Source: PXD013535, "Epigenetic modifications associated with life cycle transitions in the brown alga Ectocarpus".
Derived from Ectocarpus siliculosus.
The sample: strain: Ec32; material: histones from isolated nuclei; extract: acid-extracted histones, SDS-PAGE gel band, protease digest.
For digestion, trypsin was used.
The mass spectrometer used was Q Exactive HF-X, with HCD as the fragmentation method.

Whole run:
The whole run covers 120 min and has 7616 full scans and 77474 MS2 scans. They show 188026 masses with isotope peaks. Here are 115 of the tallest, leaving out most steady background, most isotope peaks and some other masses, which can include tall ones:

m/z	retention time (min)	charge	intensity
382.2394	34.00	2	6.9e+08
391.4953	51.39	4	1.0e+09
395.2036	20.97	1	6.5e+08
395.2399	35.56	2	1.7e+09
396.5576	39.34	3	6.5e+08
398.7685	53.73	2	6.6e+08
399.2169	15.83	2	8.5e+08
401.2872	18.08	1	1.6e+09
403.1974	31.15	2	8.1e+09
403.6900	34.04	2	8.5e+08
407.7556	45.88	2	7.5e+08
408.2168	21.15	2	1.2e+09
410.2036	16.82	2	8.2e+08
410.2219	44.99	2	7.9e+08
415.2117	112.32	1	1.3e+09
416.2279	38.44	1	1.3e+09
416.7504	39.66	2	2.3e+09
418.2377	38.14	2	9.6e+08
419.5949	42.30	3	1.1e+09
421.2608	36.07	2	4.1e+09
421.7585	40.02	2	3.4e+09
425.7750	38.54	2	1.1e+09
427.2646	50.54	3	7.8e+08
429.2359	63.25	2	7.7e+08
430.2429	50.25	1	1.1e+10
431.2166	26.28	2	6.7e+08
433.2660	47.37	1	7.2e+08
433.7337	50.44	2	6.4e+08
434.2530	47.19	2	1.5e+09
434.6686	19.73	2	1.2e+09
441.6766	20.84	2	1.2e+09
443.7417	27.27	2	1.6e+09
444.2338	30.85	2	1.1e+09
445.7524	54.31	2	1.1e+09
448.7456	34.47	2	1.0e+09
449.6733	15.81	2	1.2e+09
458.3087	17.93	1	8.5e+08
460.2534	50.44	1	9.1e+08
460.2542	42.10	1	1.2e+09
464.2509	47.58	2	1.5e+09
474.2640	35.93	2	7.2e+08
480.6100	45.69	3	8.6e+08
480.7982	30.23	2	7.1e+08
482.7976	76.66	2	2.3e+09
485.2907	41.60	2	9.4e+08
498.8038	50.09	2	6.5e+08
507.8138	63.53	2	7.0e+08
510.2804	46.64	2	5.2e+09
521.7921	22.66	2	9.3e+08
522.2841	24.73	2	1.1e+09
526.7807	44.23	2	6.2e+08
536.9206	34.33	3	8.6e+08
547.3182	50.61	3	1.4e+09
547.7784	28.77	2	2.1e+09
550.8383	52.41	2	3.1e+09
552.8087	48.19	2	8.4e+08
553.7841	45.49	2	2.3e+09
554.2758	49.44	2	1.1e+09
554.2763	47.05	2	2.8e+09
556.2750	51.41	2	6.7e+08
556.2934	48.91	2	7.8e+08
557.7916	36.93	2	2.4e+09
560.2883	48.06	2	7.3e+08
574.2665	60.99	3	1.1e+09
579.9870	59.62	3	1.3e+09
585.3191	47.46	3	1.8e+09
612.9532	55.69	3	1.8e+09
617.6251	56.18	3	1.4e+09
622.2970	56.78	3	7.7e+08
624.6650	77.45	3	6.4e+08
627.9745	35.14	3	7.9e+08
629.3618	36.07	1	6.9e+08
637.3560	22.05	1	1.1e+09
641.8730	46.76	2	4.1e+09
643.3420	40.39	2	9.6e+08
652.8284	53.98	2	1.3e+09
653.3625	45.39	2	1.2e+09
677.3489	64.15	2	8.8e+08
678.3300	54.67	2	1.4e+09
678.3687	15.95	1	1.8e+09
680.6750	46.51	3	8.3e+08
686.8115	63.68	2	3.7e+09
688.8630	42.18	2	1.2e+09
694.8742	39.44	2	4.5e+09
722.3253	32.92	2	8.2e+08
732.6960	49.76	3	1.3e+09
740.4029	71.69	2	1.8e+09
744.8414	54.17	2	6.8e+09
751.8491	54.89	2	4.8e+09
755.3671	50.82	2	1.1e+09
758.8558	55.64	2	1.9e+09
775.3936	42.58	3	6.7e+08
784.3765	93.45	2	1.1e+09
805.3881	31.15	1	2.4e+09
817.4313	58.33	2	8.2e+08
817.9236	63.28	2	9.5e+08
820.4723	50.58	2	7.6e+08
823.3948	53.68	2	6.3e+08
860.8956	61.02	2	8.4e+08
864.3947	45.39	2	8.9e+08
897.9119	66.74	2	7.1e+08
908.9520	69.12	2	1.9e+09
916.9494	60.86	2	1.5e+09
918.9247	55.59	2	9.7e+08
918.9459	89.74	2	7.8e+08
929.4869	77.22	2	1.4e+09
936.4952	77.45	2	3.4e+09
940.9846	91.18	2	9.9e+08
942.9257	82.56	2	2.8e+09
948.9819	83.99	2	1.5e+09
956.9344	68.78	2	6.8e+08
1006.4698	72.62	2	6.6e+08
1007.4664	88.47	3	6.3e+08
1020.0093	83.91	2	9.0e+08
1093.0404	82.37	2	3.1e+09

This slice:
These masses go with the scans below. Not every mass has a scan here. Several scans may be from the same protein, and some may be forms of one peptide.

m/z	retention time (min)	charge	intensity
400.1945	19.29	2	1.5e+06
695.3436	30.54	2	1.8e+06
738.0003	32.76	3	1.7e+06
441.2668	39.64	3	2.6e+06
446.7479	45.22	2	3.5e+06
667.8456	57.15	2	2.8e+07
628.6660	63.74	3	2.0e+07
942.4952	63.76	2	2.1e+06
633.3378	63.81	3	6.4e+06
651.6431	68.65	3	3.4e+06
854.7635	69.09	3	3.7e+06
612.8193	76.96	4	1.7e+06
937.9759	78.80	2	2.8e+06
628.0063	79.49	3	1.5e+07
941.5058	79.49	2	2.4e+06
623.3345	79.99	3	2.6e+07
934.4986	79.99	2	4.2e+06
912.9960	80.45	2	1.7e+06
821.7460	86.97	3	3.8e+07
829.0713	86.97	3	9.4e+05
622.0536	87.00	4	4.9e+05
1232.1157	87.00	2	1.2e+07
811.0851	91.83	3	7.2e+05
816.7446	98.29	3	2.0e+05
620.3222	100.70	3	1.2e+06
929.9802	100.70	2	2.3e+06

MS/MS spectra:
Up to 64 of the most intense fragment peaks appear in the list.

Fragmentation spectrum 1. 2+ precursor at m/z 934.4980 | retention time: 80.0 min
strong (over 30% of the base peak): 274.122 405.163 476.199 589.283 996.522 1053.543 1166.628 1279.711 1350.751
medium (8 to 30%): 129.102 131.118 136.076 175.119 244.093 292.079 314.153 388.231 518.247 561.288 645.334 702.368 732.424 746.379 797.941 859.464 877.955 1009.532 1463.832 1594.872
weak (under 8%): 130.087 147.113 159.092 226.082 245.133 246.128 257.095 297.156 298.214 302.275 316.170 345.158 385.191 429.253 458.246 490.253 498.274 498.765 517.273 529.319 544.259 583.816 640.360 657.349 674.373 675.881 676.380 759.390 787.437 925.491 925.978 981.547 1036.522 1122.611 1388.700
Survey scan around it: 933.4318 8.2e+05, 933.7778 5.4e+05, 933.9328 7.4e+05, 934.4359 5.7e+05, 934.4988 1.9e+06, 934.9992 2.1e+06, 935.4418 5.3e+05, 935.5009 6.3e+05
Ions assigned:
y1+ +R: 175.119
y3+ +NV: 388.231
y4+ +E: 517.273
y5+ +Q: 645.334
y6+ +T: 746.379
y7+ +I: 859.464
y8+ +H: 996.522
y8++: 498.765
y9+ +G: 1053.543
y10+ +L: 1166.628
y10++: 583.816
y11+ +I: 1279.711
y11++: 640.360
y12+ +A: 1350.751
y12++: 675.881
y13+ +L: 1463.832
y13++: 732.424
y14+ +M: 1594.872
y14++: 797.941
y15++ +C[+57.0215]: 877.955
b2+ +IC[+57.0215]: 274.122
b3+ +M: 405.163
b4+ +L: 518.247
b5+ +A: 589.283
b6+ +I: 702.368
b9+ +LGH: 1009.532
b10+ +I: 1122.611
y8-NH3++: 490.253
y9-NH3+: 1036.522
a2+: 246.128
a5+: 561.288
a6+: 674.373
prec-H2O++: 925.491
prec-NH3++: 925.978
int. EN-H2O: 226.082
int. EN: 244.093
int. ML: 245.133
int. C[+57.0215]M: 292.079
int. LAI: 298.214
int. MLA: 316.170
int. MLAI: 429.253
int. C[+57.0215]MLA: 476.199
y12++ 13C: 676.380
Putative peptide: IC[+57.0215]MLAILGHITQENVR
Posterior probability: 99%
Source protein: Chlorophyll binding protein (LHC, D7FKU4)

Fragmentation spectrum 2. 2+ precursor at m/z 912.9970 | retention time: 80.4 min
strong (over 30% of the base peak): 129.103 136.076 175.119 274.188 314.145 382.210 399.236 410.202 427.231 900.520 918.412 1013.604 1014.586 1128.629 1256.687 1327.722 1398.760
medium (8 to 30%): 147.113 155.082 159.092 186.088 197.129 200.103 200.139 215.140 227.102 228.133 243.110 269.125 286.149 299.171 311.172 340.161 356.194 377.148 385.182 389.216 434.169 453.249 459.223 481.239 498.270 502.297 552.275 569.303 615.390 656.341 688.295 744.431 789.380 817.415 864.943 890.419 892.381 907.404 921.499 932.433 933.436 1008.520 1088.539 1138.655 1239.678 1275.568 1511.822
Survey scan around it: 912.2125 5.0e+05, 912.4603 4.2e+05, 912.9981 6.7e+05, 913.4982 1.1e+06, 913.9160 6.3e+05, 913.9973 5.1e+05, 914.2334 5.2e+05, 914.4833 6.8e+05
Ions assigned:
y1+ +R: 175.119
y10+: 1327.722
y11+ +A: 1398.760
b2+ +AN: 186.088
b3+ +G: 243.110
b4+ +I: 356.194
b5+ +A: 427.231
b6+ +A: 498.270
b5-NH3+: 410.202
b6-NH3+: 481.239
a5+: 399.236
imm(Y): 136.076
Putative peptide: ANGIAAM[+15.9949]KAIFYRLNR
Posterior probability: 55%
Source protein: N/a (PUP, D8LQP0), if the peptide is right

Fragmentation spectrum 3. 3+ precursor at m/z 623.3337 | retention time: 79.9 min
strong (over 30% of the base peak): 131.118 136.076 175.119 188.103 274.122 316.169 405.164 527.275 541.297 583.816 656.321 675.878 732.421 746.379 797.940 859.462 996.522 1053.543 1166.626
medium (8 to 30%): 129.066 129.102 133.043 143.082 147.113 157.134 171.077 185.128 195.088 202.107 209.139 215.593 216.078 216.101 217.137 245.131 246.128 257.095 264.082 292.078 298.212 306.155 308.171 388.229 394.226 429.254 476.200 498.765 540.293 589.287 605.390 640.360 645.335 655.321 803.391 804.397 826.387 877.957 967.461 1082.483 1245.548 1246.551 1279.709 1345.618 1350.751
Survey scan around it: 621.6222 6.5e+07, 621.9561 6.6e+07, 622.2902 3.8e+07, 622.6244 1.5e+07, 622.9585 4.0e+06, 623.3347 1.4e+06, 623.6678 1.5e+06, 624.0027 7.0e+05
Same neutral mass as scan 1, in a different charge state and at about the same time. Shared peaks include scan 1's y10++, y11+, y11++, y12+, y12++, y13++, y14++ and y15++.
Ions assigned:
y1+ +R: 175.119
y3+ +NV: 388.229
y5+ +QE: 645.335
y6+ +T: 746.379
y7+ +I: 859.462
y8+ +H: 996.522
y8++: 498.765
y9+ +G: 1053.543
y9++: 527.275
y10+ +L: 1166.626
y10++: 583.816
y11+ +I: 1279.709
y11++: 640.360
y12+ +A: 1350.751
y12++: 675.878
y13++ +L: 732.421
y14++ +M: 797.940
y15++ +C[+57.0215]: 877.957
b2+ +IC[+57.0215]: 274.122
b3+ +M: 405.164
b5+ +LA: 589.287
a2+: 246.128
int. LA-CO: 157.134
int. LA: 185.128
int. GH: 195.088
int. ML-CO: 217.137
int. ML: 245.131
int. C[+57.0215]M-CO: 264.082
int. C[+57.0215]M: 292.078
int. LAI: 298.212
int. LGH: 308.171
int. MLA: 316.169
int. MLAI: 429.254
int. C[+57.0215]MLA: 476.200
imm(C(cam)): 133.043
Putative peptide: IC[+57.0215]MLAILGHITQENVR
Posterior probability: 99%
Source protein: Chlorophyll binding protein (LHC, D7FKU4)

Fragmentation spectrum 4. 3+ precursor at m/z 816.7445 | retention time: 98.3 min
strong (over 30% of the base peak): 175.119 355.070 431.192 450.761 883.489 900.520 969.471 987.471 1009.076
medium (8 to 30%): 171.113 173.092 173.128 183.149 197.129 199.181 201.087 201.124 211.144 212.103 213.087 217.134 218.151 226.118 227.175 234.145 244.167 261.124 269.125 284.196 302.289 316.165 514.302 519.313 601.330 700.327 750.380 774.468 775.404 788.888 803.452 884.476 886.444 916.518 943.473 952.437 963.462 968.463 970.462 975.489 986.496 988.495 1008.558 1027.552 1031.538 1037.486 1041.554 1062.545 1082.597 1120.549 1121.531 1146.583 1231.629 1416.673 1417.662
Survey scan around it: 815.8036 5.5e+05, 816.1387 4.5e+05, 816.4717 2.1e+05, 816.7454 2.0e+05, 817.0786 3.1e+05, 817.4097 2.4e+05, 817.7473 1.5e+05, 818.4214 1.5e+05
Ions assigned:
y2+ +SK: 234.145
y5+ +TAI: 519.313
y8+ +NGL: 803.452
y9+ +P: 900.520
y9++: 450.761
y11+ +DM: 1146.583
b2+ +LP: 211.144
b9+: 987.471
b13+: 1417.662
y4-NH3++: 201.124
y9-NH3+: 883.489
y18-H2O++: 968.463
b9-H2O+: 969.471
b9-NH3+: 970.462
a2+: 183.149
int. PGN: 269.125
int. PFA: 316.165
int. PFAD: 431.192
Putative peptide: LPGNLN[+0.9840]FETPFADMPNGLTAISK
Posterior probability: 50%
Competing matches: LPGN[+0.9840]LNFETPFADMPNGLTAISK, probability 35%
Too few site-determining ions to place the modification firmly.
Source protein: Chlorophyll binding protein (LHC, D7FKU4)

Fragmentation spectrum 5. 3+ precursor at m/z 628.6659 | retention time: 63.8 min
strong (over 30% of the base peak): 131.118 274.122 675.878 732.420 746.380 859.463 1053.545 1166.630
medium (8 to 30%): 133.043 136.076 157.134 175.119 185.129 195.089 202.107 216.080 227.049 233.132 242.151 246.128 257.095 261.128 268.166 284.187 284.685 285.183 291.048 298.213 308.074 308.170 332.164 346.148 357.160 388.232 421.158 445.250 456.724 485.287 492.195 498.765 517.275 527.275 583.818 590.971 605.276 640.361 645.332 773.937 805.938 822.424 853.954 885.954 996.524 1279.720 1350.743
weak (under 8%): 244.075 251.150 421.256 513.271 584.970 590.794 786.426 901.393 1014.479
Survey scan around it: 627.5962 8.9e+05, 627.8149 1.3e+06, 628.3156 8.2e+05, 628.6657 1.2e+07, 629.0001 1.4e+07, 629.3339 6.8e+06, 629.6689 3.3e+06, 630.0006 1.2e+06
Compared with scan 1, the neutral mass is about 15.99 Da heavier. Recurring here: scan 1's y9+, y10+, y10++, y11+, y11++, y12+, y12++ and y13++. Shifted by that mass, divided by the ion's charge: that scan's b3+ to 421.158, b5+ to 605.276, y14++ to 805.938, y15++ to 885.954.
Ions assigned:
y1+ +R: 175.119
y3+ +NV: 388.232
y4+ +E: 517.275
y5+ +Q: 645.332
y6+ +T: 746.380
y7+ +I: 859.463
y8+ +H: 996.524
y8++: 498.765
y9+ +G: 1053.545
y9++: 527.275
y10+ +L: 1166.630
y10++: 583.818
y11+ +I: 1279.720
y11++: 640.361
y12+ +A: 1350.743
y12++: 675.878
y13++ +L: 732.420
y14++ +M[+15.9949]: 805.938
y15++ +C[+57.0215]: 885.954
y15+++: 590.971
b2+ +IC[+57.0215]: 274.122
b3+ +M[+15.9949]: 421.158
b5+ +LA: 605.276
b9++: 513.271
y14-CH4SO++: 773.937
y15-CH4SO++: 853.954
b3-CH4SO+: 357.160
a2+: 246.128
int. LA-CO: 157.134
int. LA: 185.129
int. GH: 195.089
int. M[+15.9949]L-CO: 233.132
int. HI: 251.150
int. M[+15.9949]L: 261.128
int. LAI: 298.213
int. C[+57.0215]M[+15.9949]: 308.074
int. LGH: 308.170
int. M[+15.9949]LA: 332.164
int. ILGH: 421.256
int. M[+15.9949]LAI: 445.250
int. C[+57.0215]M[+15.9949]LA: 492.195
imm(C(cam)): 133.043
Putative peptide: IC[+57.0215]M[+15.9949]LAILGHITQENVR
Posterior probability: 99%
Source protein: Chlorophyll binding protein (LHC, D7FKU4)

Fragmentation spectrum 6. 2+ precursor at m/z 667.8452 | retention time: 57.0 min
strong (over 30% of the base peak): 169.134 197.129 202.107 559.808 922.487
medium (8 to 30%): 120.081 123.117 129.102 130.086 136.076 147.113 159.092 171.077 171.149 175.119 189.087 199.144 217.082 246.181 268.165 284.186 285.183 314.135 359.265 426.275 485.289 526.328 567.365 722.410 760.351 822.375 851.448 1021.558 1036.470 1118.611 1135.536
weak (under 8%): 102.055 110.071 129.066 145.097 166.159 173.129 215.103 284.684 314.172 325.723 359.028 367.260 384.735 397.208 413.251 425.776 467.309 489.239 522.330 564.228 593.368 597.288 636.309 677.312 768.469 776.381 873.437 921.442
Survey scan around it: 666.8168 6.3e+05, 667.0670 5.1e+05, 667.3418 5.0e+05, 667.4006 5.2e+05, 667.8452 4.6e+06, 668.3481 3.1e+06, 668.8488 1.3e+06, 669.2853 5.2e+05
Ions assigned:
y1+ +R: 175.119
y4+ +GQE: 489.239
y5+ +F: 636.309
y7+ +GE: 822.375
y8+ +V: 921.442
y9+ +D: 1036.470
y10+ +V: 1135.536
b2+ +VV: 199.144
a2+: 171.149
imm(E): 102.055
imm(F): 120.081
Putative peptide: VVVDVGEFGQER with an M+1 precursor
Posterior probability: 90%
Source protein: PhoD-like phosphatase metallophosphatase domain-containing protein (Esi_0009_0212, D8LTV9)

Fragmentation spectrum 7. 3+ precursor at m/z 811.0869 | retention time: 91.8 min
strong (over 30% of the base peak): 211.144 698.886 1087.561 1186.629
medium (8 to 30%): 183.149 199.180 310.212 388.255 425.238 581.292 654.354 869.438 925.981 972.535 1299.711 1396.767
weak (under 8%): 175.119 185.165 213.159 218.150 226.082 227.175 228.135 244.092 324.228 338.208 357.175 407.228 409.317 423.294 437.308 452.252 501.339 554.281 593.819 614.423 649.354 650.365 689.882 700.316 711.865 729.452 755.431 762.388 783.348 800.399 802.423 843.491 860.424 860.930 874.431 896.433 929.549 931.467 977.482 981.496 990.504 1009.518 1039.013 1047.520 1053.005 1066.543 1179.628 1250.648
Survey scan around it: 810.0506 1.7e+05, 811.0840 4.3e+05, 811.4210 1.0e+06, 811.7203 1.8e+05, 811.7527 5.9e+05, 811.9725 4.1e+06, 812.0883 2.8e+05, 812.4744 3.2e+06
Ions assigned:
y1+ +R: 175.119
y6+: 800.399
y10++: 654.354
y11++ +D: 711.865
y12++ +T: 762.388
y14++ +DV: 869.438
y15++ +I: 925.981
y16++ +E: 990.504
y17++ +N: 1047.520
b3+ +[-17.0265]-QLL: 338.208
b4+ +N: 452.252
b5+ +E: 581.292
b9+: 1009.518
y14-H2O++: 860.424
y14-NH3++: 860.930
y16-H2O++: 981.496
y17-NH3++: 1039.013
a3+: 310.212
int. LNE: 357.175
Putative peptide: [-17.0265]-QLLNEIDVTDHTLRPFYAFR
Posterior probability: 90%
Source protein: PhoD-like phosphatase metallophosphatase domain-containing protein (Esi_0009_0212, D8LTV9)
Probably mixed in: LLPLVDENDLIGLAK, charge 2, m/z 811.97; its peaks: y2+ 218.150, b2+ 227.175, b3+ 324.228, y4+ 388.255, b4+ 437.308, y5+ 501.339, y6+ 614.423, y7+ 729.452, y8+ 843.491, y9+ 972.535, y10+ 1087.561, y11+ 1186.629, y12+ 1299.711, y13+ 1396.767

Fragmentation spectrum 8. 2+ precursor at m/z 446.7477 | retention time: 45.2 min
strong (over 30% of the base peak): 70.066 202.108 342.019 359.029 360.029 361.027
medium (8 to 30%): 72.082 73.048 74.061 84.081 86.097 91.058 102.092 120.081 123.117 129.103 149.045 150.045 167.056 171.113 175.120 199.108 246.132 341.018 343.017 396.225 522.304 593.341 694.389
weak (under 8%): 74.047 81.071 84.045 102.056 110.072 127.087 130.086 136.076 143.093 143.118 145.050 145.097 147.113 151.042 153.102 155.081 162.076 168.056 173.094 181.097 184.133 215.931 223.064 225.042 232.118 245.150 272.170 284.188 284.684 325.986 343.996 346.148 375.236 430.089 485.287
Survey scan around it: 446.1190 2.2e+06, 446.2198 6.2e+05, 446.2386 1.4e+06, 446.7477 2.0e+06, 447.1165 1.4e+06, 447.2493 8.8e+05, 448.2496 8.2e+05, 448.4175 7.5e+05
Ions assigned:
y1+ +R: 175.120
y3+ +SL: 375.236
y4+ +F: 522.304
y5+ +A: 593.341
y6+ +T: 694.389
y7++ +P: 396.225
b2+ +TP: 199.108
b2-H2O+: 181.097
a1+: 74.061
a2+: 171.113
imm(P): 70.066
imm(L/I): 86.097
imm(F): 120.081
Putative peptide: TPTAFSLR
Posterior probability: 99%
Source protein: PhoD-like phosphatase metallophosphatase domain-containing protein (Esi_0009_0212, D8LTV9)

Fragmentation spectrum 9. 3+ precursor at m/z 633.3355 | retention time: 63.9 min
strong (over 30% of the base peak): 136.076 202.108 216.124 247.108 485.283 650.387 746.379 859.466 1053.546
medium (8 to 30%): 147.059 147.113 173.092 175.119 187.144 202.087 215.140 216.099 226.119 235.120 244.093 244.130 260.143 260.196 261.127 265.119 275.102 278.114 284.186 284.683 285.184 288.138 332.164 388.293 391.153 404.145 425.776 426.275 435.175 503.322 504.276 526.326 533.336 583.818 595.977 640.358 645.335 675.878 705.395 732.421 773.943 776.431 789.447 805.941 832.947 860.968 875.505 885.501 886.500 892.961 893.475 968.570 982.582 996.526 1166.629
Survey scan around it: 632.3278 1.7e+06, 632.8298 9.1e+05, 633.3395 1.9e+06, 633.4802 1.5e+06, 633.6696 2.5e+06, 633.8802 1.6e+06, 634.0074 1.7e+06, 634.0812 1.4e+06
Compared with scan 5, this peptide measures about 14.01 Da heavier. Shared peaks include that scan's y8+, y9+, y10+, y10++, y11++, y12++, y13++ and y14++. Shifted by that mass, divided by the ion's charge: that scan's b2+ to 288.138, b3+ to 435.175, y15++ to 892.961.
Ions assigned:
y1+ +R: 175.119
y5+: 645.335
y6+ +T: 746.379
y7+ +I: 859.466
y8+ +H: 996.526
y9+ +G: 1053.546
y10+ +L: 1166.629
y10++: 583.818
y11++ +I: 640.358
y12++ +A: 675.878
y13++ +L: 732.421
y14++ +M[+15.9949]: 805.941
y15++ +C[+71.0371]: 892.961
b2+ +IC[+71.0371]: 288.138
b3+ +M[+15.9949]: 435.175
y14-CH4SO++: 773.943
y15-CH4SO++: 860.968
a2+: 260.143
int. M[+15.9949]LA: 332.164
Putative peptide: IC[+71.0371]M[+15.9949]LAILGHITQENVR
Posterior probability: 90%
Source protein: Chlorophyll binding protein (LHC, D7FKU4)

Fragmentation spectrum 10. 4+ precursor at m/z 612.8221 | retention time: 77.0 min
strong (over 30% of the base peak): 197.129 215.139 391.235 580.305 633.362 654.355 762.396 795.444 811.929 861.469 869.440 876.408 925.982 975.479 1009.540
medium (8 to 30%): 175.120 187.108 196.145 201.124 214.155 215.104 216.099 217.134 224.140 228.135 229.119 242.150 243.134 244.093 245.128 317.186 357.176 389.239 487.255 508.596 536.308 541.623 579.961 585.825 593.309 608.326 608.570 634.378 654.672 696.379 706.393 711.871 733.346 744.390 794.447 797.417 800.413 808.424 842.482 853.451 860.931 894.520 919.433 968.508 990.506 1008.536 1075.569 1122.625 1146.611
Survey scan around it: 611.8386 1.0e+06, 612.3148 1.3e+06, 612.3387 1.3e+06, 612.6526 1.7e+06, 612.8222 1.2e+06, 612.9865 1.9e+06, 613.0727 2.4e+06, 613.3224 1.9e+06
Relative to scan 7, the neutral mass is about 17.02 Da heavier. Recurring here: scan 7's y1+, y6+, y10++, y11++, y12++, y14++, y15++ and y16++.
Ions assigned:
y1+ +R: 175.120
y6+: 800.413
y9++ +TLR: 585.825
y10++ +H: 654.355
y11++ +D: 711.871
y12++ +T: 762.396
y12+++: 508.596
y13++ +V: 811.929
y13+++: 541.623
y14++ +D: 869.440
y14+++: 579.961
y15++ +I: 925.982
y16++ +E: 990.506
b2+ +QL: 242.150
y14-NH3++: 860.931
b2-H2O+: 224.140
b5-H2O+: 580.305
b7-H2O+: 808.424
b9-H2O+: 1008.536
a2+: 214.155
prec-H2O++++: 608.326
prec-NH3++++: 608.570
int. DV-CO: 187.108
int. TL-H2O: 197.129
int. VT: 201.124
int. DV: 215.104
int. TL: 215.139
int. NE-CO: 216.099
int. PF-CO: 217.134
int. LN: 228.135
int. ID: 229.119
int. EI: 243.134
int. NE: 244.093
int. PF: 245.128
int. LNE: 357.176
Putative peptide: QLLNEIDVTDHTLRPFYAFR
Posterior probability: 99%
Source protein: PhoD-like phosphatase metallophosphatase domain-containing protein (Esi_0009_0212, D8LTV9)

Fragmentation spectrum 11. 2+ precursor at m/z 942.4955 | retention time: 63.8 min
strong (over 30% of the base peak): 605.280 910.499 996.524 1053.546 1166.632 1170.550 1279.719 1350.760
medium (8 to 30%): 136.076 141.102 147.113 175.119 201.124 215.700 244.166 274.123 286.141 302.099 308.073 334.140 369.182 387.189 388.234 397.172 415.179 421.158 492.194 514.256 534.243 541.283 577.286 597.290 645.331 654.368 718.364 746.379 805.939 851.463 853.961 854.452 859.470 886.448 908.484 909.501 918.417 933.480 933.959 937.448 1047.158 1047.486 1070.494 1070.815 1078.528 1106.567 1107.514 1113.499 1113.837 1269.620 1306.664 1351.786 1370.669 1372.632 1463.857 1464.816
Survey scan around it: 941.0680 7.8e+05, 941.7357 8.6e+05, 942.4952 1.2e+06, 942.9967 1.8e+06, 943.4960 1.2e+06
Same neutral mass as scan 5, in a different charge state and at about the same time. Shared peaks include scan 5's y6+, y7+, y8+, y9+, y10+, y11+, y12+ and y14++.
Ions assigned:
y1+ +R: 175.119
y3+ +NV: 388.234
y5+ +QE: 645.331
y6+ +T: 746.379
y7+ +I: 859.470
y8+ +H: 996.524
y9+ +G: 1053.546
y10+ +L: 1166.632
y11+ +I: 1279.719
y12+ +A: 1350.760
y14++ +M[+15.9949]L: 805.939
b2+ +IC[+57.0215]: 274.123
b3+ +M[+15.9949]: 421.158
b4+ +L: 534.243
b5+ +A: 605.280
b6+ +I: 718.364
b5-CH4SO+: 541.283
b6-CH4SO+: 654.368
a5+: 577.286
prec-CH4SO++: 910.499
int. C[+57.0215]M[+15.9949]: 308.073
int. C[+57.0215]M[+15.9949]LA: 492.194
Putative peptide: IC[+57.0215]M[+15.9949]LAILGHITQENVR
Posterior probability: 99%
Source protein: Chlorophyll binding protein (LHC, D7FKU4)

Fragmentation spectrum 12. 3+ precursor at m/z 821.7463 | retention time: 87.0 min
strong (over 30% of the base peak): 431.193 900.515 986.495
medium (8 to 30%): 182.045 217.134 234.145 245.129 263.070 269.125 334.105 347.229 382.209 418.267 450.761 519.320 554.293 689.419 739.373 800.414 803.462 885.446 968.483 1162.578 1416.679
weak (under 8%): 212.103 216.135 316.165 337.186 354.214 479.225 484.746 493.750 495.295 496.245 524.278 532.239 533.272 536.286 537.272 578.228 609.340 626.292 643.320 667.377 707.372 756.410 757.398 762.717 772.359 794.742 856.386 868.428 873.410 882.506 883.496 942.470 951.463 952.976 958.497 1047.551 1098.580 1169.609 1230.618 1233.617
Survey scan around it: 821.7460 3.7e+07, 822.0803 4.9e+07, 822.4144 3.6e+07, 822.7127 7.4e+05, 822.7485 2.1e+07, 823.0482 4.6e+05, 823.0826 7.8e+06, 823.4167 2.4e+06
Ions assigned:
y2+ +SK: 234.145
y3+ +I: 347.229
y4+ +A: 418.267
y7+ +GLT: 689.419
y8+ +N: 803.462
y9+ +P: 900.515
y9++: 450.761
y10+ +M[+15.9949]: 1047.551
y10++: 524.278
y11+ +D: 1162.578
y12+ +A: 1233.617
y14++ +PF: 739.373
b4+: 382.209
b5+ +L: 495.295
b6+ +N: 609.340
b7+ +F: 756.410
b8+ +E: 885.446
b9+ +T: 986.495
b11+ +PF: 1230.618
b13+ +AD: 1416.679
y2-H2O+: 216.135
y9-H2O+: 882.506
y9-NH3+: 883.496
y11-CH4SO+: 1098.580
y14-CH4SO++: 707.372
b8-NH3+: 868.428
b9-H2O+: 968.483
a4+: 354.214
a9+: 958.497
prec-CH4SO+++: 800.414
int. PN: 212.103
int. PF-CO: 217.134
int. PF: 245.129
int. DM[+15.9949]: 263.070
int. PGN: 269.125
int. PFA: 316.165
int. ADM[+15.9949]: 334.105
int. PFAD: 431.193
int. PNGLTA: 554.293
int. PFADM[+15.9949]: 578.228
int. PGNLNF: 643.320
Putative peptide: LPGNLNFETPFADM[+15.9949]PNGLTAISK
Posterior probability: 99%
Source protein: Chlorophyll binding protein (LHC, D7FKU4)

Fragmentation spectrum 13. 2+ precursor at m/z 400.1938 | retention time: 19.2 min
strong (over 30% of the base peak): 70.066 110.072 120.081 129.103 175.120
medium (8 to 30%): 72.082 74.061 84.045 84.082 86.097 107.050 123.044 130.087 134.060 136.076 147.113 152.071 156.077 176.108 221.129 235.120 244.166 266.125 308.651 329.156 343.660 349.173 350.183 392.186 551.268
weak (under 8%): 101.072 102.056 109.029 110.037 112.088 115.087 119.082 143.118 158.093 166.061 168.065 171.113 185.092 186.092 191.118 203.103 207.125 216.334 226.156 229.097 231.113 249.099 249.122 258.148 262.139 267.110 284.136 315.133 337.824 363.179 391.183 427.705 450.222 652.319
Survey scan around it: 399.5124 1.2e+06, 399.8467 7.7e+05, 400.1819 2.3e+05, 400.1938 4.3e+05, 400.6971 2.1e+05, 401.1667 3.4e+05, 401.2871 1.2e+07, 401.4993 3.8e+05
Ions assigned:
y1+ +K: 147.113
y2+ +D: 262.139
y3+ +S: 349.173
y4+ +T: 450.222
y5+ +T: 551.268
y6+ +T: 652.319
b2+ +FT: 249.122
y1-H2O+: 129.103
y1-NH3+: 130.087
b2-H2O+: 231.113
a2+: 221.129
int. TTTS: 391.183
imm(T): 74.061
imm(K-NH3): 84.082
imm(F): 120.081
Putative peptide: FTTTSDK
Posterior probability: 99%
Source protein: PhoD-like phosphatase metallophosphatase domain-containing protein (Esi_0009_0212, D8LTV9)

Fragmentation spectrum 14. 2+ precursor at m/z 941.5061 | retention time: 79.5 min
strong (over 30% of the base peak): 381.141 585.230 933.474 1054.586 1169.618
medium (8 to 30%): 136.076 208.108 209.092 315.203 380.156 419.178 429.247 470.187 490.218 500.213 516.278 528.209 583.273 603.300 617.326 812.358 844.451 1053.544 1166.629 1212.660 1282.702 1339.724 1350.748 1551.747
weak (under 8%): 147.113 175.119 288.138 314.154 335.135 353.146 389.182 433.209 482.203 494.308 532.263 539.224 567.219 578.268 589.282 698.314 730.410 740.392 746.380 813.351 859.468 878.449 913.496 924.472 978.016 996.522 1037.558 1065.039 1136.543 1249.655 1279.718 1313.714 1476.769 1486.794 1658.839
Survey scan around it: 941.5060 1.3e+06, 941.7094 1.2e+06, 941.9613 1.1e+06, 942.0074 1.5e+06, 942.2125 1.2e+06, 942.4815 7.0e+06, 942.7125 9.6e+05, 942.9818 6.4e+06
Ions assigned:
y1+ +R: 175.119
y6+: 746.380
y7+ +I: 859.468
y8+ +H: 996.522
y9+ +G: 1053.544
y10+ +L: 1166.629
y11+ +I: 1279.718
y12+ +A: 1350.748
b2+ +IC[+71.0371]: 288.138
b3+ +M: 419.178
b4+ +L: 532.263
b5+ +A: 603.300
b13-H2O+: 1476.769
Putative peptide: IC[+71.0371]MLAILGHITQENVR
Posterior probability: 40%
Source protein: Chlorophyll binding protein (LHC, D7FKU4), if the peptide is right

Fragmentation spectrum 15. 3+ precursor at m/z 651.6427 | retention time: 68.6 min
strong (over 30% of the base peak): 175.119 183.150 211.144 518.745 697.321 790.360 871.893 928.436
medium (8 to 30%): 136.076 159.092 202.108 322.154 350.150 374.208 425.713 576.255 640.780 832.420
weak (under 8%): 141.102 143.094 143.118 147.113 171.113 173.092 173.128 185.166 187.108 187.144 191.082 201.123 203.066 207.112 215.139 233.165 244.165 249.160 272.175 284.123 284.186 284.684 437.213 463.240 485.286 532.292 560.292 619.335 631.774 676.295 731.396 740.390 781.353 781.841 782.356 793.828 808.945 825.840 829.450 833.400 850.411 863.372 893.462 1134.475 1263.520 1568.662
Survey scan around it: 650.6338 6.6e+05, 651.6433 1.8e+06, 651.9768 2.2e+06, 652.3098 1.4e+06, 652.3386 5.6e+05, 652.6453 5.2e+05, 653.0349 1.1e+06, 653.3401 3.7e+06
Ions assigned:
y1+ +R: 175.119
y3+ +FD: 437.213
y6+ +QER: 850.411
y6++: 425.713
y8++ +AD: 518.745
y9++ +D: 576.255
y10++ +E: 640.780
y11++ +L: 697.321
y12++ +W: 790.360
y13++ +Y: 871.893
y14++ +L: 928.436
b2+ +PL: 211.144
b3+ +Y: 374.208
b4+ +W: 560.292
y9-NH3+: 1134.475
y10-NH3+: 1263.520
y10-H2O++: 631.774
y12-H2O++: 781.353
y12-NH3++: 781.841
y13-NH3++: 863.372
a2+: 183.150
a4+: 532.292
int. YW-CO: 322.154
int. YW: 350.150
imm(Y): 136.076
imm(W): 159.092
Putative peptide: PLYWLEDADQERFDR
Posterior probability: 99%
Source protein: Chlorophyll binding protein (LHC, D7FKU4)

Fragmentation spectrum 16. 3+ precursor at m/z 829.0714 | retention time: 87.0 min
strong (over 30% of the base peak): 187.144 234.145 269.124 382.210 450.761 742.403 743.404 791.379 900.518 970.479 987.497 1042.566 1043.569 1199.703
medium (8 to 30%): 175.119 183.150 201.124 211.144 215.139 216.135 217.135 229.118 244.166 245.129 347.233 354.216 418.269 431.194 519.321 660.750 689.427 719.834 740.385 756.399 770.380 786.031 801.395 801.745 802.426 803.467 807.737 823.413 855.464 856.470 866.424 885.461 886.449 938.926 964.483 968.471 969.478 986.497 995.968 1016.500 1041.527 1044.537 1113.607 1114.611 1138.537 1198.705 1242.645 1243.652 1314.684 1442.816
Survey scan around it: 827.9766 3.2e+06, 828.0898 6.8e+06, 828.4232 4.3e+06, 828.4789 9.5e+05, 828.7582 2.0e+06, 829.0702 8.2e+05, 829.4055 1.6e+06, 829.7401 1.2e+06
Relative to scan 12, this peptide measures about 21.98 Da heavier. The peaks in common include scan 12's b9+, y2+, y3+, y4+, y7+, y8+, y9+ and y9++.
Ions assigned:
y2+ +SK: 234.145
y3+ +I: 347.233
y4+ +A: 418.269
y5+ +T: 519.321
y7+ +GL: 689.427
y8+ +N: 803.467
y9+ +P: 900.518
y9++: 450.761
y18++: 995.968
y22+++: 791.379
b2+ +LP: 211.144
b4+ +GN: 382.210
b7+ +LNF: 756.399
b8+ +E: 885.461
b9+ +T: 986.497
y2-H2O+: 216.135
y4-NH3++: 201.124
b9-H2O+: 968.471
b9-NH3+: 969.478
a2+: 183.150
a4+: 354.216
prec-NH3+++: 823.413
int. PGN: 269.124
b9-NH3+ 13C: 970.479
Putative peptide: LPGNLNFETPFADM[+15.9949]PNGLTAISK and a sodium ion in place of a proton (+21.982 Da), position not fixed by the fragments
Posterior probability: 90%
Source protein: Chlorophyll binding protein (LHC, D7FKU4)

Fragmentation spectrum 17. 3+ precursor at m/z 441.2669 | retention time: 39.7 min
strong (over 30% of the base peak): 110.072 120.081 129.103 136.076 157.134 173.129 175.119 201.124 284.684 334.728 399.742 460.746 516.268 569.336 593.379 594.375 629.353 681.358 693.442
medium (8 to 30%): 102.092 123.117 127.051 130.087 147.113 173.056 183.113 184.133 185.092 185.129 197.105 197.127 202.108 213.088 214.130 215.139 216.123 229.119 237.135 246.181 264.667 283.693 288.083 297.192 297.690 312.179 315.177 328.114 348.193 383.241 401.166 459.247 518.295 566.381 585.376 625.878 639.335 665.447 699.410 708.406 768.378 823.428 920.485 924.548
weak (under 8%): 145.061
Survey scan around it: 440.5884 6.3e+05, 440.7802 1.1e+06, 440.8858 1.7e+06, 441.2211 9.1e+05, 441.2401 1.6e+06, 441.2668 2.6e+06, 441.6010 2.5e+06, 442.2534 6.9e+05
Ions assigned:
y1+ +R: 175.119
y2+ +H: 312.179
y3+ +F: 459.247
y4+ +G: 516.268
y5+ +I: 629.353
y5++: 315.177
y8+ +PVV: 924.548
y10++ +GR: 569.336
y11++ +I: 625.878
b2+ +AI: 185.129
b6+: 594.375
b6++: 297.690
b7+ +V: 693.442
a2+: 157.134
a6+: 566.381
a7+: 665.447
imm(H): 110.072
imm(F): 120.081
Putative peptide: AIGRPVVIGFHR
Posterior probability: 99%
Source protein: PDZ domain-containing protein (Esi_0180_0031, D7FNU4)

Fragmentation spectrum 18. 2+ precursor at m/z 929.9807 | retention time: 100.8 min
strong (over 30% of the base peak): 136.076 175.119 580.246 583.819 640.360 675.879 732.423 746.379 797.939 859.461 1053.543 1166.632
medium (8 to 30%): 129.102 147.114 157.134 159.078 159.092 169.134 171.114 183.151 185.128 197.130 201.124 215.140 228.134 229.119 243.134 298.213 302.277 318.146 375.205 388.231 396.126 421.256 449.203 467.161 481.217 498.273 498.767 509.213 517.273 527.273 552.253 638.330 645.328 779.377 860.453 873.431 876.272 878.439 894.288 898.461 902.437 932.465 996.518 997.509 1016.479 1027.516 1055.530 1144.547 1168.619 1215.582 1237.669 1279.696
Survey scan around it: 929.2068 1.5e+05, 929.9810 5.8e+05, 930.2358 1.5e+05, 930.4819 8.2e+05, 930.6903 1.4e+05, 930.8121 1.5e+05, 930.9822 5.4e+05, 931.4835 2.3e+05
Relative to scan 3, the neutral mass is about 9.03 Da lighter. Shared peaks include scan 3's y9++, y10+, y10++, y11+, y11++, y12++, y13++ and y14++. Moved by the same mass, divided by the ion's charge: scan 3's b3+ to 396.126, b5+ to 580.246, y15++ to 873.431.
Ions assigned:
y1+ +R: 175.119
y3+ +NV: 388.231
y4+ +E: 517.273
y5+ +Q: 645.328
y6+ +T: 746.379
y7+ +I: 859.461
y8+ +H: 996.518
y8++: 498.767
y9+ +G: 1053.543
y9++: 527.273
y10+ +L: 1166.632
y10++: 583.819
y11+ +I: 1279.696
y11++: 640.360
y12++ +A: 675.879
y13++ +L: 732.423
y14++ +M: 797.939
y15++ +C[+47.9847]: 873.431
b3+ +IC[+47.9847]M: 396.126
b4+ +L: 509.213
b5+ +A: 580.246
a4+: 481.217
a5+: 552.253
int. LA-CO: 157.134
int. LG: 171.114
int. LA: 185.128
int. IT-H2O: 197.130
int. IT: 215.140
int. LAI: 298.213
int. ILGH: 421.256
int. C[+47.9847]MLA: 467.161
Putative peptide: IC[+47.9847]MLAILGHITQENVR
Posterior probability: 90%
Source protein: Chlorophyll binding protein (LHC, D7FKU4)

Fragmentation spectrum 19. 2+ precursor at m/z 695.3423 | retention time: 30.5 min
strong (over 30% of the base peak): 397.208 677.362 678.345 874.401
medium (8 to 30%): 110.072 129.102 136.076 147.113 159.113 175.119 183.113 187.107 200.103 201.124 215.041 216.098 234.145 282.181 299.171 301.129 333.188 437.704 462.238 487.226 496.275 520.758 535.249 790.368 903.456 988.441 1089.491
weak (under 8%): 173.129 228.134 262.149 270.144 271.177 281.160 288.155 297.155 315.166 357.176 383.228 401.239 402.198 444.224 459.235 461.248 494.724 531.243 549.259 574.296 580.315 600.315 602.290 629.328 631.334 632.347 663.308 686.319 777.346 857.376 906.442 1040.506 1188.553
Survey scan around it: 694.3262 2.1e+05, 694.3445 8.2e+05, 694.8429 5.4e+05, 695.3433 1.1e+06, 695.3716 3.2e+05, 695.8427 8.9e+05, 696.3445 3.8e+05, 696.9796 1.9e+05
Ions assigned:
y1+ +R: 175.119
y2+ +S: 262.149
y3+ +A: 333.188
y5+ +SD: 535.249
y6+ +Q: 663.308
y7+ +N: 777.346
y8+ +P: 874.401
y8++: 437.704
y9+ +N: 988.441
y9++: 494.724
y10+ +T: 1089.491
y11+ +V: 1188.553
b2+ +IS: 201.124
b4+ +VT: 401.239
y8-NH3+: 857.376
b2-H2O+: 183.113
b3-H2O+: 282.181
b4-H2O+: 383.228
a2+: 173.129
prec-NH3++: 686.319
int. SVT-H2O: 270.144
int. SVT: 288.155
int. VTN-H2O: 297.155
int. VTN: 315.166
int. SVTN: 402.198
Putative peptide: ISVTNPNQSDASR with an M+1 precursor
Posterior probability: 99%
Source protein: PhoD-like phosphatase metallophosphatase domain-containing protein (Esi_0009_0212, D8LTV9)

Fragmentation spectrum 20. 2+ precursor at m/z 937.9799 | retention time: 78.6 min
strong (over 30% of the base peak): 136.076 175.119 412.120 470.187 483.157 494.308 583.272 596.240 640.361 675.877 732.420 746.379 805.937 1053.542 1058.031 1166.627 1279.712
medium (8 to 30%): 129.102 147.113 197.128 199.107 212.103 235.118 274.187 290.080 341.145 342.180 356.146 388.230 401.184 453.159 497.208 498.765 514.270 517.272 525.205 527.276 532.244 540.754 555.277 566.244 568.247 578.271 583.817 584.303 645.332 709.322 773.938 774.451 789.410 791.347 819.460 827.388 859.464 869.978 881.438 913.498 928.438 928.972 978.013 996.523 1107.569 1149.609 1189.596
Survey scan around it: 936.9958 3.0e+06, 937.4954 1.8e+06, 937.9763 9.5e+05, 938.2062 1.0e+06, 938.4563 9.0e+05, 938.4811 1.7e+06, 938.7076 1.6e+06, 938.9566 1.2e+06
Compared with scan 5, this peptide measures about 9.03 Da lighter. Recurring here: scan 5's y9++, y10+, y10++, y11+, y11++, y12++, y13++ and y14++. Shifted by that mass, divided by the ion's charge: scan 5's b3+ to 412.120, b5+ to 596.240, y15++ to 881.438.
Ions assigned:
y1+ +R: 175.119
y2+ +V: 274.187
y3+ +N: 388.230
y4+ +E: 517.272
y5+ +Q: 645.332
y6+ +T: 746.379
y7+ +I: 859.464
y8+ +H: 996.523
y8++: 498.765
y9+ +G: 1053.542
y9++: 527.276
y10+ +L: 1166.627
y10++: 583.817
y11+ +I: 1279.712
y11++: 640.361
y12++ +A: 675.877
y13++ +L: 732.420
y14++ +M[+15.9949]: 805.937
y15++ +C[+47.9847]: 881.438
b3+ +IC[+47.9847]M[+15.9949]: 412.120
b4+ +L: 525.205
b5+ +A: 596.240
b6+ +I: 709.322
y10-NH3+: 1149.609
y14-CH4SO++: 773.938
b5-CH4SO+: 532.244
a4+: 497.208
a5+: 568.247
prec-H2O++: 928.972
int. C[+47.9847]M[+15.9949]LA: 483.157
Putative peptide: IC[+47.9847]M[+15.9949]LAILGHITQENVR
Posterior probability: 90%
Source protein: Chlorophyll binding protein (LHC, D7FKU4)

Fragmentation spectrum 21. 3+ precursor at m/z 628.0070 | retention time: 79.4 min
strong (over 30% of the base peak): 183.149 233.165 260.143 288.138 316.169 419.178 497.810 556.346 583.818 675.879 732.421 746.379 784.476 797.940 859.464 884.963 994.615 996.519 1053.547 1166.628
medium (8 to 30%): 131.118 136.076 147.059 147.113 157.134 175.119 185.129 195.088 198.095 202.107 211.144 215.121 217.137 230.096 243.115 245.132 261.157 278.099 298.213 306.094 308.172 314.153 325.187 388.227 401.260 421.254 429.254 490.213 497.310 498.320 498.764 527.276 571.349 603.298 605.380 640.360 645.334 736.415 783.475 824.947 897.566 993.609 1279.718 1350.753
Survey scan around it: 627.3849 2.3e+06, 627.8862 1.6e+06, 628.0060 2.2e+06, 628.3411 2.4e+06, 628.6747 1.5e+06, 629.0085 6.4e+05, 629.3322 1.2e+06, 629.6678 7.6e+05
Relative to scan 1, the neutral mass is about 14.02 Da heavier. Recurring here: scan 1's y10+, y10++, y11+, y11++, y12+, y12++, y13++ and y14++. Moved by the same mass, divided by the ion's charge: that scan's b2+ to 288.138, b3+ to 419.178, b5+ to 603.298, y15++ to 884.963.
Ions assigned:
y1+ +R: 175.119
y3+ +NV: 388.227
y5+ +QE: 645.334
y6+ +T: 746.379
y7+ +I: 859.464
y8+ +H: 996.519
y8++: 498.764
y9+ +G: 1053.547
y9++: 527.276
y10+ +L: 1166.628
y10++: 583.818
y11+ +I: 1279.718
y11++: 640.360
y12+ +A: 1350.753
y12++: 675.879
y13++ +L: 732.421
y14++ +M: 797.940
y15++ +C[+71.0371]: 884.963
b2+ +IC[+71.0371]: 288.138
b3+ +M: 419.178
b5+ +LA: 603.298
a2+: 260.143
int. LA-CO: 157.134
int. LA: 185.129
int. GH: 195.088
int. ML-CO: 217.137
int. ML: 245.132
int. C[+71.0371]M-CO: 278.099
int. LAI: 298.213
int. C[+71.0371]M: 306.094
int. LGH: 308.172
int. MLA: 316.169
int. ILGH: 421.254
int. MLAI: 429.254
int. C[+71.0371]MLA: 490.213
Putative peptide: IC[+71.0371]MLAILGHITQENVR
Posterior probability: 90%
Source protein: Chlorophyll binding protein (LHC, D7FKU4)

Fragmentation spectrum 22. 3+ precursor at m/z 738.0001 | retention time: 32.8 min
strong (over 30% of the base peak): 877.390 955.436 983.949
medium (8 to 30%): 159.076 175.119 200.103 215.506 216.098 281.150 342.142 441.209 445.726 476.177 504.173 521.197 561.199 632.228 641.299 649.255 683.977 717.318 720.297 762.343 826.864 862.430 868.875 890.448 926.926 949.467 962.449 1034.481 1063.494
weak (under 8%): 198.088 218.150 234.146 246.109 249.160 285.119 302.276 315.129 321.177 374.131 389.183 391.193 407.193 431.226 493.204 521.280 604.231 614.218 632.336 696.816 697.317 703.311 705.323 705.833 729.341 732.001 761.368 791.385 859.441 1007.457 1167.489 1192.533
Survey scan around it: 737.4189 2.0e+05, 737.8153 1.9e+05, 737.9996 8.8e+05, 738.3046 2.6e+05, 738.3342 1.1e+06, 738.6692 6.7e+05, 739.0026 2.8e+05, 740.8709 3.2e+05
Ions assigned:
y1+ +R: 175.119
y8+: 890.448
y8++: 445.726
y11++ +FED: 641.299
y12++ +Q: 705.323
y13++ +N: 762.343
y14++ +E: 826.864
y15++ +T: 877.390
y16++ +V: 926.926
y17++ +G: 955.436
y18++ +G: 983.949
y19++ +T: 1034.481
b3+ +SGT: 246.109
y12-NH3++: 696.816
y15-NH3++: 868.875
b4-H2O+: 285.119
b5-H2O+: 342.142
b6-H2O+: 441.209
prec-H2O+++: 732.001
int. GT: 159.076
int. GTG-H2O: 198.088
int. GTG: 216.098
int. NAE: 315.129
int. DSGN: 374.131
y12-NH3++ 13C: 697.317
Putative peptide: SGTGGVTENQFEDSGNAETRR
Posterior probability: 99%
Source protein: PDZ domain-containing protein (Esi_0180_0031, D7FNU4)

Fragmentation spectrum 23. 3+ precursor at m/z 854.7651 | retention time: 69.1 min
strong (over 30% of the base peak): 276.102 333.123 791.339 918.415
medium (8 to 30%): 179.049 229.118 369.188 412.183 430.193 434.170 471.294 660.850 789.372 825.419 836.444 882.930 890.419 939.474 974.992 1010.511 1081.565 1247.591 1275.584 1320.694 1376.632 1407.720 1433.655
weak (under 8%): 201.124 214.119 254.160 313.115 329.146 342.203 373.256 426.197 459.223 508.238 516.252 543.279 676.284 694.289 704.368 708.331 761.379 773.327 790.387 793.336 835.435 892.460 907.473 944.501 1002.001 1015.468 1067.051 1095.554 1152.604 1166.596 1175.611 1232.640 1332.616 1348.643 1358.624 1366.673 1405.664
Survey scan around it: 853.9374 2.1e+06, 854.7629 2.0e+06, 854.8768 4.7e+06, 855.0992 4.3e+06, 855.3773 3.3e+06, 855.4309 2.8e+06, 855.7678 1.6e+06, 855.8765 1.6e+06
Ions assigned:
y3+ +VVR: 373.256
y8+: 944.501
y9+ +H: 1081.565
y10+ +A: 1152.604
y12+ +PA: 1320.694
y12++: 660.850
y13+ +S: 1407.720
y13++: 704.368
y16++ +GNA: 825.419
y17++ +D: 882.930
y18++ +I: 939.474
y19++ +A: 974.992
y20++ +A: 1010.511
y21++ +I: 1067.051
b2+ +VN: 214.119
b3+ +D: 329.146
b4+ +T: 430.193
b5+ +I: 543.279
y20-NH3++: 1002.001
b4-H2O+: 412.183
Putative peptide: VNDTIAAIDGNASPAAHEDLVDVVR
Posterior probability: 99%
Source protein: PDZ domain-containing protein (Esi_0180_0031, D7FNU4)

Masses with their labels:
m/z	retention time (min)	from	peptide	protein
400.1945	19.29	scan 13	FTTTSDK	PhoD-like phosphatase metallophosphatase domain-containing protein (D8LTV9)
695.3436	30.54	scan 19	ISVTNPNQSDASR with an M+1 precursor	PhoD-like phosphatase metallophosphatase domain-containing protein (D8LTV9)
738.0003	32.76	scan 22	SGTGGVTENQFEDSGNAETRR	PDZ domain-containing protein (D7FNU4)
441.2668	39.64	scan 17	AIGRPVVIGFHR	PDZ domain-containing protein (D7FNU4)
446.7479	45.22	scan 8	TPTAFSLR	PhoD-like phosphatase metallophosphatase domain-containing protein (D8LTV9)
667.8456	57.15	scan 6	VVVDVGEFGQER with an M+1 precursor	PhoD-like phosphatase metallophosphatase domain-containing protein (D8LTV9)
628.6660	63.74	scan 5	IC[+57.0215]M[+15.9949]LAILGHITQENVR	LHC
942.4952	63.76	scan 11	IC[+57.0215]M[+15.9949]LAILGHITQENVR	LHC
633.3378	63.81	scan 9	IC[+71.0371]M[+15.9949]LAILGHITQENVR	LHC
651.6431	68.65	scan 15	PLYWLEDADQERFDR	LHC
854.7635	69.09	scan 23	VNDTIAAIDGNASPAAHEDLVDVVR	PDZ domain-containing protein (D7FNU4)
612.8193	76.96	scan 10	QLLNEIDVTDHTLRPFYAFR	PhoD-like phosphatase metallophosphatase domain-containing protein (D8LTV9)
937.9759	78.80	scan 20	IC[+47.9847]M[+15.9949]LAILGHITQENVR	LHC
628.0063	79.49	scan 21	IC[+71.0371]MLAILGHITQENVR	LHC
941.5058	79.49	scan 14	IC[+71.0371]MLAILGHITQENVR (only a guess)	LHC, if the peptide is right
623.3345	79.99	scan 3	IC[+57.0215]MLAILGHITQENVR	LHC
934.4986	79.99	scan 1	IC[+57.0215]MLAILGHITQENVR	LHC
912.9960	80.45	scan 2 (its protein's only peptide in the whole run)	ANGIAAM[+15.9949]KAIFYRLNR (uncertain)	PUP, if the peptide is right (rests on one peptide)
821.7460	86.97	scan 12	LPGNLNFETPFADM[+15.9949]PNGLTAISK	LHC
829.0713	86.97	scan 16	LPGNLNFETPFADM[+15.9949]PNGLTAISK and a sodium ion in place of a proton (+21.982 Da), position not fixed by the fragments	LHC
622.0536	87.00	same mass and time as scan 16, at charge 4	LPGNLNFETPFADM[+15.9949]PNGLTAISK plus a sodium ion in place of a proton (+21.982 Da), site not determined	LHC
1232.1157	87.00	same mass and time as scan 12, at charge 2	LPGNLNFETPFADM[+15.9949]PNGLTAISK	LHC
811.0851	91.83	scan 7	[-17.0265]-QLLNEIDVTDHTLRPFYAFR	PhoD-like phosphatase metallophosphatase domain-containing protein (D8LTV9)
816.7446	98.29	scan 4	LPGNLN[+0.9840]FETPFADMPNGLTAISK (site uncertain)	LHC
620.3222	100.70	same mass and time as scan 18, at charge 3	IC[+47.9847]MLAILGHITQENVR	LHC
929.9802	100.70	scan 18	IC[+47.9847]MLAILGHITQENVR	LHC

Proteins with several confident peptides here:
- Scans 1, 3, 4, 5, 9, 11, 12, 15, 16, 18, 20 and 21: 3 peptides of Chlorophyll binding protein (LHC, D7FKU4). These scans cover residues 58-72 and 83-121 of its 219 residues. Scan 14 may belong here too.
- Scans 6, 7, 8, 10, 13 and 19: 5 peptides of PhoD-like phosphatase metallophosphatase domain-containing protein (Esi_0009_0212, D8LTV9). These scans cover residues 91-98, 108-119, 123-129, 317-336 and 564-576 of its 595 residues.
- Scans 17, 22 and 23: 3 peptides of PDZ domain-containing protein (Esi_0180_0031, D7FNU4). These scans cover residues 35-71 and 153-173 of its 383 residues.